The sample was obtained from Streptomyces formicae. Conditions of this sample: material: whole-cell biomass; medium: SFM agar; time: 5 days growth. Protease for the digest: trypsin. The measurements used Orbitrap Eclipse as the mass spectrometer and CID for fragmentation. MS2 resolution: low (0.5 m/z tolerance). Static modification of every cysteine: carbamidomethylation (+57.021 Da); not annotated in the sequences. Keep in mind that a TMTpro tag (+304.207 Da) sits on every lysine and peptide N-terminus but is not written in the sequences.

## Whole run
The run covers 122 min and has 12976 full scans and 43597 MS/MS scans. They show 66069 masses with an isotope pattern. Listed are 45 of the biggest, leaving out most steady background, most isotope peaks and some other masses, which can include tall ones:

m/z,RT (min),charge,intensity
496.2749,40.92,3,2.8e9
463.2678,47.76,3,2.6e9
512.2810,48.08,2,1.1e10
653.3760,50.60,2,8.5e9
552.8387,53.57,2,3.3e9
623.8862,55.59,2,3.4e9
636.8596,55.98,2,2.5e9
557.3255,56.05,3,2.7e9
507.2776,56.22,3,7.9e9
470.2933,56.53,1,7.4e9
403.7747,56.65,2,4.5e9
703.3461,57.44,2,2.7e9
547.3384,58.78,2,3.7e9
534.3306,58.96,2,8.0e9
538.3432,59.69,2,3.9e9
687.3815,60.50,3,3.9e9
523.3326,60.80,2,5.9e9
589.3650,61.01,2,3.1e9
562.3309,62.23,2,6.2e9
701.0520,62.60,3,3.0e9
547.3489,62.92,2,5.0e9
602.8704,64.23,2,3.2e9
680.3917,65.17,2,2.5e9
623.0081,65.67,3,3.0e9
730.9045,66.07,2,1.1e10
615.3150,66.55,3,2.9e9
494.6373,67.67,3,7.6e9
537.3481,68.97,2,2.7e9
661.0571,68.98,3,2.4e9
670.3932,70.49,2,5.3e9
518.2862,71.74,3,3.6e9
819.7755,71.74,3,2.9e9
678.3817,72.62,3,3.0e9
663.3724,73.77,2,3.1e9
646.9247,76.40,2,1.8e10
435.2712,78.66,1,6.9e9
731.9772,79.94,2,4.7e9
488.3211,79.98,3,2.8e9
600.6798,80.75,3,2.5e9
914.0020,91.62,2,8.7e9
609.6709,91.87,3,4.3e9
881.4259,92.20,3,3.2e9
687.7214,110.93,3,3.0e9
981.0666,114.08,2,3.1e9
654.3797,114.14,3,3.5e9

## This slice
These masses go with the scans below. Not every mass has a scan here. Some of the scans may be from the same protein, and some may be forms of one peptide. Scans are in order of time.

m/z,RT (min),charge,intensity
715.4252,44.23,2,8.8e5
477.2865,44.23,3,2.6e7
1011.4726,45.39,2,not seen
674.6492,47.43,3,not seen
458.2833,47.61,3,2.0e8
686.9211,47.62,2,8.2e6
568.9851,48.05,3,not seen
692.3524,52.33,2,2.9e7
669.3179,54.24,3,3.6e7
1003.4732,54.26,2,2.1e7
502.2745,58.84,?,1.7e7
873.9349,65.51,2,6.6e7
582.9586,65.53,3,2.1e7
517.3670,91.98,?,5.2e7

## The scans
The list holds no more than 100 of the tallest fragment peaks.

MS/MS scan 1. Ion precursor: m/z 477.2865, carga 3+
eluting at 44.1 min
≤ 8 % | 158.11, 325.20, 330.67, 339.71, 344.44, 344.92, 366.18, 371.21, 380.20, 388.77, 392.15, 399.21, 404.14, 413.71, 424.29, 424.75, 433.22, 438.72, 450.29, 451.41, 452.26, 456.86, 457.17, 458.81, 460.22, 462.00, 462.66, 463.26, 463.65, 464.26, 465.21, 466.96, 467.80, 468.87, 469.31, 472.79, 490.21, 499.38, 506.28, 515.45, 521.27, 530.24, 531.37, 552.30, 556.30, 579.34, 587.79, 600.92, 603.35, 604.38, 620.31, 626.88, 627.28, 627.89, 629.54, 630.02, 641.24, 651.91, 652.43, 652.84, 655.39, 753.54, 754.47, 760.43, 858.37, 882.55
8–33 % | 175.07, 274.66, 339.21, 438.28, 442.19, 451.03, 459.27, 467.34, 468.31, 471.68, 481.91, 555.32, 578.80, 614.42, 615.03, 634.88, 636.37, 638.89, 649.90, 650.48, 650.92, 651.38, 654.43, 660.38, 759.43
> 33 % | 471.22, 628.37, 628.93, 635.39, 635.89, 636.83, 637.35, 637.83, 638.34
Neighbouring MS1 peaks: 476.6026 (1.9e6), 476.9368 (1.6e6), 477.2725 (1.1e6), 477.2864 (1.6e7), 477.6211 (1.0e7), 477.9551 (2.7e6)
Peptide: SREVVSPPVR (prob. 0.99)
Identified fragments: 175.07 = y1; 274.66 = b2(2+); 339.21 = b3(2+); 371.21 = y3; 392.15 = b1; 438.28 = b5(2+); 442.19 = y8(2+); 468.31 = y4; 471.22 = prec-H2O(3+); 481.91 = b6(2+); 555.32 = y5; 556.30 = y5 M+1; 578.80 = b8(2+); 628.37 = b9(2+); 654.43 = y6; 655.39 = y6 M+1; 660.38 = b3-NH3; 753.54 = y7; 754.47 = y7 M+1; 759.43 = b4-NH3; 760.43 = b4-NH3 M+1; 882.55 = y8

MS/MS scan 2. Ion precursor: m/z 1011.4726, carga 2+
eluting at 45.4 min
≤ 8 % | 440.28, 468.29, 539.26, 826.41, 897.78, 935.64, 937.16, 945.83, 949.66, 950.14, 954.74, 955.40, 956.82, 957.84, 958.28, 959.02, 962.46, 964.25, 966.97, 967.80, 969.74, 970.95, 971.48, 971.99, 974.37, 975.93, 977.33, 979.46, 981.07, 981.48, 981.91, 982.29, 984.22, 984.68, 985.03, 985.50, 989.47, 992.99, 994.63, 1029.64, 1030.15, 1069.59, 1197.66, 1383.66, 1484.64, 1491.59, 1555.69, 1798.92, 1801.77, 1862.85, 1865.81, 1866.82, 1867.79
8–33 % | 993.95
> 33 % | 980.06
Peptide: YATGEQNM[Oxidation]SCLGGASR (prob. 0.90)
Identified fragments: -

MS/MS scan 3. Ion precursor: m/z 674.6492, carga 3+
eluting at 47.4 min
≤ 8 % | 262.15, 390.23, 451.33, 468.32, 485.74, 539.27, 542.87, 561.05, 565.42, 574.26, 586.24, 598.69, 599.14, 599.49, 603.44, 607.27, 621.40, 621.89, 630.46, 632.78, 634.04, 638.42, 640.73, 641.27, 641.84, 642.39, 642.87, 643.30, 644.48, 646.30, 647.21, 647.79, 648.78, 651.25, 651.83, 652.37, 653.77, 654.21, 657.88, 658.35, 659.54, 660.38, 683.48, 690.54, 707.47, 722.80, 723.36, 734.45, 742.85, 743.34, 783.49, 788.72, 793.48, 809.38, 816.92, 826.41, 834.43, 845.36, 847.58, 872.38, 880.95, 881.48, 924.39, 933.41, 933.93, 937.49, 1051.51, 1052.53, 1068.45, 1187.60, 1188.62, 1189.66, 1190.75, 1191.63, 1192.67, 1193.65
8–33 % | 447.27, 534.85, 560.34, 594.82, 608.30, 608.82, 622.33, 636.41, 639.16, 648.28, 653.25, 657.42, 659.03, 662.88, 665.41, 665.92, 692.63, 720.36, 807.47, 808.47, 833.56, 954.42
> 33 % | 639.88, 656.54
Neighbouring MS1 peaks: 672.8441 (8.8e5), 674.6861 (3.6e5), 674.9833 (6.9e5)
Peptide: YATGEQNM[Oxidation]SCLGGASR (prob. 0.99)
Identified fragments: 262.15 = y2; 390.23 = y4; 447.27 = y5; 468.32 = b1; 534.85 = y10(2+); 539.27 = b2; 560.34 = y6; 608.30 = b8(2+); 622.33 = b3-H2O; 720.36 = y7; 807.47 = y8; 826.41 = b5; 954.42 = y9 or b6

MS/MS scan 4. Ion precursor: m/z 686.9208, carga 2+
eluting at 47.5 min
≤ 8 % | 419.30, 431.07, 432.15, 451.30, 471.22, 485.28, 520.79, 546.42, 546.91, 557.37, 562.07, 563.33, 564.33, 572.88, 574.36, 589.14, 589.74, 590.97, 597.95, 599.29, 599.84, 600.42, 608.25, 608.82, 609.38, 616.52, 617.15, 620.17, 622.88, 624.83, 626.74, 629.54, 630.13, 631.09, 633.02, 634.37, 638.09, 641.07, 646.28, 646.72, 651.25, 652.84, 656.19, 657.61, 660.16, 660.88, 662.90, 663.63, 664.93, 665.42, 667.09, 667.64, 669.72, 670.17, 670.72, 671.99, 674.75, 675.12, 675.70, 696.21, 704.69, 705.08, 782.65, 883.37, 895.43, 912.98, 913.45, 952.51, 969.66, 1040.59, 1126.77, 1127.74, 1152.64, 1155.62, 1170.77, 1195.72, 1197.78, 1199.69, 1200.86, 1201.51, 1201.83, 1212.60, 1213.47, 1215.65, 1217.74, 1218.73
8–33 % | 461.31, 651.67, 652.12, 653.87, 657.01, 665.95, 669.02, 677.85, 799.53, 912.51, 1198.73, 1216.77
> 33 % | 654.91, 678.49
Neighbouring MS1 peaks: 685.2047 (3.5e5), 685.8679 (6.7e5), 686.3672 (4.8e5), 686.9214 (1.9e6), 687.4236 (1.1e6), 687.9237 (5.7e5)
Peptide: RLPGAAVASAR (prob. 0.98)
Identified fragments: 461.31 = b1; 677.85 = prec-H2O(2+); 799.53 = b5 or y9; 912.51 = y10; 969.66 = b7; 1127.74 = b9; 1170.77 = a10; 1198.73 = b10; 1199.69 = b10 M+1

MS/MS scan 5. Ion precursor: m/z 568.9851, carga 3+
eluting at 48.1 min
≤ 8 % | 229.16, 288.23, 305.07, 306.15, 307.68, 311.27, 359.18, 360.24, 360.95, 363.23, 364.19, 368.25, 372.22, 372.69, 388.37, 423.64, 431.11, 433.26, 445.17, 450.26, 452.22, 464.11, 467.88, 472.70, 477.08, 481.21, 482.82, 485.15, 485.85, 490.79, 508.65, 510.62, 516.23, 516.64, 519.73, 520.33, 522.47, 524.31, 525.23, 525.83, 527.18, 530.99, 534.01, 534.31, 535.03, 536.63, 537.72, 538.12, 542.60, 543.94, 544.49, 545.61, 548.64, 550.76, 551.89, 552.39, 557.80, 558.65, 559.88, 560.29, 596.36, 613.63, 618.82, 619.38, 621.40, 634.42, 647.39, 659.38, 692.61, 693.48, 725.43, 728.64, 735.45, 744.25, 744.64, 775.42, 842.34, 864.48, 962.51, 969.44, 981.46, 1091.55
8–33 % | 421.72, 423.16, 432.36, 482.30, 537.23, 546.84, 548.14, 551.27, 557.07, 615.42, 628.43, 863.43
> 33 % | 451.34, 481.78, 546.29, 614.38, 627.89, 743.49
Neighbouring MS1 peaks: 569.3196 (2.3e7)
Peptide: QSGGTQVEYK (prob. 0.99)
Identified fragments: 421.72 = y4(2+); 423.16 = b6-H2O(2+); 432.36 = b6(2+); 451.34 = y1; 452.22 = y1 M+1; 481.78 = b7(2+); 485.85 = y5(2+); 520.33 = b2; 537.23 = b8-H2O(2+); 546.29 = b8(2+); 560.29 = b3-NH3; 614.38 = y2; 615.42 = y2 M+1; 627.89 = b9(2+); 725.43 = y3-H2O; 735.45 = b5; 743.49 = y3; 863.43 = b6; 864.48 = b6 M+1; 962.51 = b7; 1091.55 = b8

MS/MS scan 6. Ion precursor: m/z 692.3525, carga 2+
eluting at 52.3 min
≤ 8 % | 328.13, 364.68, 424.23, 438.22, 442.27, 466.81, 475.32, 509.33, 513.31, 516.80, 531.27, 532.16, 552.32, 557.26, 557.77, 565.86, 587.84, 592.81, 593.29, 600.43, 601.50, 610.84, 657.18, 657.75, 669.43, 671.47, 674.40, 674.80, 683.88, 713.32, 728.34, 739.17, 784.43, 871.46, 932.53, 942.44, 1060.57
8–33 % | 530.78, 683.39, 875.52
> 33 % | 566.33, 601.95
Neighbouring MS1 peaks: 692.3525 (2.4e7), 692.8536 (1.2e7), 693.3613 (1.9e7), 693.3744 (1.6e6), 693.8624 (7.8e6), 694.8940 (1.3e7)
Peptide: HASAGFGQAAY (prob. 0.99)
Identified fragments: 442.27 = b1; 513.31 = b2; 530.78 = b8(2+); 566.33 = b9(2+); 600.43 = b3; 601.95 = b10(2+); 671.47 = b4; 683.39 = prec-H2O(2+); 875.52 = b6; 932.53 = b7; 1060.57 = b8

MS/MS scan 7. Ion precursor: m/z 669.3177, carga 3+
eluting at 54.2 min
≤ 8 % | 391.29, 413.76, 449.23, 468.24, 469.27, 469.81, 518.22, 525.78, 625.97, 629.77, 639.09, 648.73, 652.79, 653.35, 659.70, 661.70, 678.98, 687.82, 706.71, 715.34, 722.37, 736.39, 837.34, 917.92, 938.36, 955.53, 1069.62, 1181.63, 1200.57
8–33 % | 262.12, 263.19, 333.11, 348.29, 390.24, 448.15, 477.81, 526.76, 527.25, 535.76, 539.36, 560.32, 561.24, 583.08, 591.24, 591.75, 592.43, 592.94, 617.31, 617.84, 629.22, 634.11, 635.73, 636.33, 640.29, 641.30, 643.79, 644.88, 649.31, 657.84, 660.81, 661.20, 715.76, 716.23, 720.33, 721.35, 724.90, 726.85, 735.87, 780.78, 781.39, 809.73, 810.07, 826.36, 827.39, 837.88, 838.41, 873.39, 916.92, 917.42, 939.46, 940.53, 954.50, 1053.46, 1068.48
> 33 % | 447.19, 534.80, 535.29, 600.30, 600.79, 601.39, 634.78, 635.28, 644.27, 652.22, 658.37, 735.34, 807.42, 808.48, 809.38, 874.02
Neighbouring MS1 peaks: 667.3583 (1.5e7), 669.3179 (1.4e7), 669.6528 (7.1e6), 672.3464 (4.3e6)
Against scan 3, the neutral mass is about 15.99 Da lighter. Shared peaks include that scan's b2, b5, y2, y4, y5, y6, y7 and y8. Shifted by that mass, divided by the ion's charge: scan 3's b8(2+) to 600.30, y10(2+) to 526.76.
Peptide: YATGEQNMSCLGGASR (prob. 0.99)
Identified fragments: 262.12 = y2; 333.11 = y3; 390.24 = y4; 391.29 = y4 M+1; 447.19 = y5; 468.24 = b1; 469.81 = y9(2+); 526.76 = y10(2+); 539.36 = b2; 560.32 = y6; 591.24 = y11(2+) or b8-H2O(2+); 600.30 = b8(2+); 634.78 = b9-H2O(2+); 640.29 = b3; 644.27 = b9(2+); 720.33 = y7; 807.42 = y8; 808.48 = b5-H2O or b12(2+); 826.36 = b5; 837.34 = b13(2+); 938.36 = y9; 954.50 = b6; 955.53 = b6 M+1; 1068.48 = b7; 1069.62 = b7 M+1; 1181.63 = b8-H2O

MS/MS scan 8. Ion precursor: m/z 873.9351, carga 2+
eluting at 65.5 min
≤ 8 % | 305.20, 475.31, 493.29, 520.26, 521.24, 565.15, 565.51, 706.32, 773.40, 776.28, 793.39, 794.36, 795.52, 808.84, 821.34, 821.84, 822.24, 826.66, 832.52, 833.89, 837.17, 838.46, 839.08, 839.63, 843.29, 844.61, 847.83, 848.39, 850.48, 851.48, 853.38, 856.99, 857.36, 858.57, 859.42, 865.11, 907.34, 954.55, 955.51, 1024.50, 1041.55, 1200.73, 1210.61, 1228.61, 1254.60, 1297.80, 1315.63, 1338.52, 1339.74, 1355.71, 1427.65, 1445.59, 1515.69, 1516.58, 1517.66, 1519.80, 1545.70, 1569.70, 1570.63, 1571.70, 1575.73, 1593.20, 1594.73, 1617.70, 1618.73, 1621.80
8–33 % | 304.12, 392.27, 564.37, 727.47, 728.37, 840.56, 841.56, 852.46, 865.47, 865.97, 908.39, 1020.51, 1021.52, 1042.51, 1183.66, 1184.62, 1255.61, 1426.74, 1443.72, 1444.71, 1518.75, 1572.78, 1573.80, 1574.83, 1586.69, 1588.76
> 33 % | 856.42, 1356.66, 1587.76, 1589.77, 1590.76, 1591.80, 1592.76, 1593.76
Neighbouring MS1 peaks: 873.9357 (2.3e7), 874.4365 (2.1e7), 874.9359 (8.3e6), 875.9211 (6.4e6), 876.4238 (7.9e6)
Peptide: STAYLNSWSEER (prob. 0.90)
Identified fragments: 304.12 = y2; 392.27 = b1; 475.31 = b2-H2O; 493.29 = b2; 520.26 = y4; 564.37 = b3; 706.32 = y5; 727.47 = b4; 728.37 = b4 M+1; 776.28 = y6-NH3; 793.39 = y6; 840.56 = b5; 907.34 = y7; 954.55 = b6; 1020.51 = y8; 1024.50 = b7-NH3; 1041.55 = b7; 1183.66 = y9; 1210.61 = b8-NH3; 1254.60 = y10; 1297.80 = b9-NH3; 1355.71 = y11; 1426.74 = b10-NH3; 1427.65 = b10-NH3 M+1; 1443.72 = b10; 1572.78 = b11

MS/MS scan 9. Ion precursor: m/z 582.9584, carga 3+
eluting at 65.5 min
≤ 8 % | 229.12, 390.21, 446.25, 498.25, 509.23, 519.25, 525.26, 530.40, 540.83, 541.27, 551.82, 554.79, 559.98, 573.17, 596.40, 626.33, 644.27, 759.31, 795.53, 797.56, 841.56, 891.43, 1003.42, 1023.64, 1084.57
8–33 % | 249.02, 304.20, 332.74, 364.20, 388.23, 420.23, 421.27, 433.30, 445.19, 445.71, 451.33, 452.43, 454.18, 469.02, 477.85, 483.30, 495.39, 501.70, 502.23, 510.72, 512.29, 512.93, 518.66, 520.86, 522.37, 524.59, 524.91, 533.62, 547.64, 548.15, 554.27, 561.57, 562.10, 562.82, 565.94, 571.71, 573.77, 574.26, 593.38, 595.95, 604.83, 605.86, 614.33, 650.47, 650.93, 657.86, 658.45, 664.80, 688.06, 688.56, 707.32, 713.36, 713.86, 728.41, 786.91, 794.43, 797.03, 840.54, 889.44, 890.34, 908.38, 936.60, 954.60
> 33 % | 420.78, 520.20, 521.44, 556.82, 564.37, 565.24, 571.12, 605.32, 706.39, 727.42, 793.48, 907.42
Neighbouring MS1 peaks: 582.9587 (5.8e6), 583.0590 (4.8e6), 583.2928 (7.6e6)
The same neutral mass as scan 8, in a different charge state and at about the same time. Recurring here: that scan's b4, b5, b6, y2, y4, y5, y6 and y7.
Peptide: STAYLNSWSEER (prob. 0.99)
Identified fragments: 304.20 = y2; 420.78 = b5(2+); 433.30 = y3; 454.18 = y7(2+); 477.85 = b6(2+); 510.72 = y8(2+); 520.20 = y4; 521.44 = b7(2+); 564.37 = b3; 605.32 = b8-H2O(2+); 614.33 = b8(2+); 657.86 = b9(2+); 706.39 = y5; 707.32 = y5 M+1; 727.42 = b4; 728.41 = b4 M+1; 786.91 = b11(2+); 793.48 = y6; 794.43 = y6 M+1; 840.54 = b5; 841.56 = b5 M+1; 907.42 = y7; 908.38 = y7 M+1; 936.60 = b6-H2O; 954.60 = b6; 1023.64 = b7-H2O

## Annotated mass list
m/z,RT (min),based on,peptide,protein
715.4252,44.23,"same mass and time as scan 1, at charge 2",SREVVSPPVR,Neprosin PEP catalytic domain-containing protein (A0A291QLY1)
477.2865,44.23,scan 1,SREVVSPPVR,Neprosin PEP catalytic domain-containing protein (A0A291QLY1)
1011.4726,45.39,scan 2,YATGEQNM[Oxidation]SCLGGASR,Neprosin PEP catalytic domain-containing protein (A0A291QLY1)
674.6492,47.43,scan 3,YATGEQNM[Oxidation]SCLGGASR,Neprosin PEP catalytic domain-containing protein (A0A291QLY1)
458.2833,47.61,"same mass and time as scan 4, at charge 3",RLPGAAVASAR,Neprosin PEP catalytic domain-containing protein (A0A291QLY1)
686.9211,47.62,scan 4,RLPGAAVASAR,Neprosin PEP catalytic domain-containing protein (A0A291QLY1)
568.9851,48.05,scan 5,QSGGTQVEYK,Neprosin PEP catalytic domain-containing protein (A0A291QLY1)
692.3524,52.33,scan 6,HASAGFGQAAY,Neprosin PEP catalytic domain-containing protein (A0A291QLY1)
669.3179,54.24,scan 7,YATGEQNMSCLGGASR,Neprosin PEP catalytic domain-containing protein (A0A291QLY1)
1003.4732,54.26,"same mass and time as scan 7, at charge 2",YATGEQNMSCLGGASR,Neprosin PEP catalytic domain-containing protein (A0A291QLY1)
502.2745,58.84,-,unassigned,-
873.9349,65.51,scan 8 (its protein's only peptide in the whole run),STAYLNSWSEER,Uncharacterized protein (A0A291QHD9) (rests on one peptide)
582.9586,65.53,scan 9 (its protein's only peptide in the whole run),STAYLNSWSEER,Uncharacterized protein (A0A291QHD9) (rests on one peptide)
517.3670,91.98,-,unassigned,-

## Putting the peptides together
- Scans 1, 2, 3, 4, 5, 6 and 7: 5 peptides of Neprosin PEP catalytic domain-containing protein (KY5_7519, A0A291QLY1). These scans cover residues 27-37, 108-117, 175-190, 282-291 and 351-361 of its 416 residues.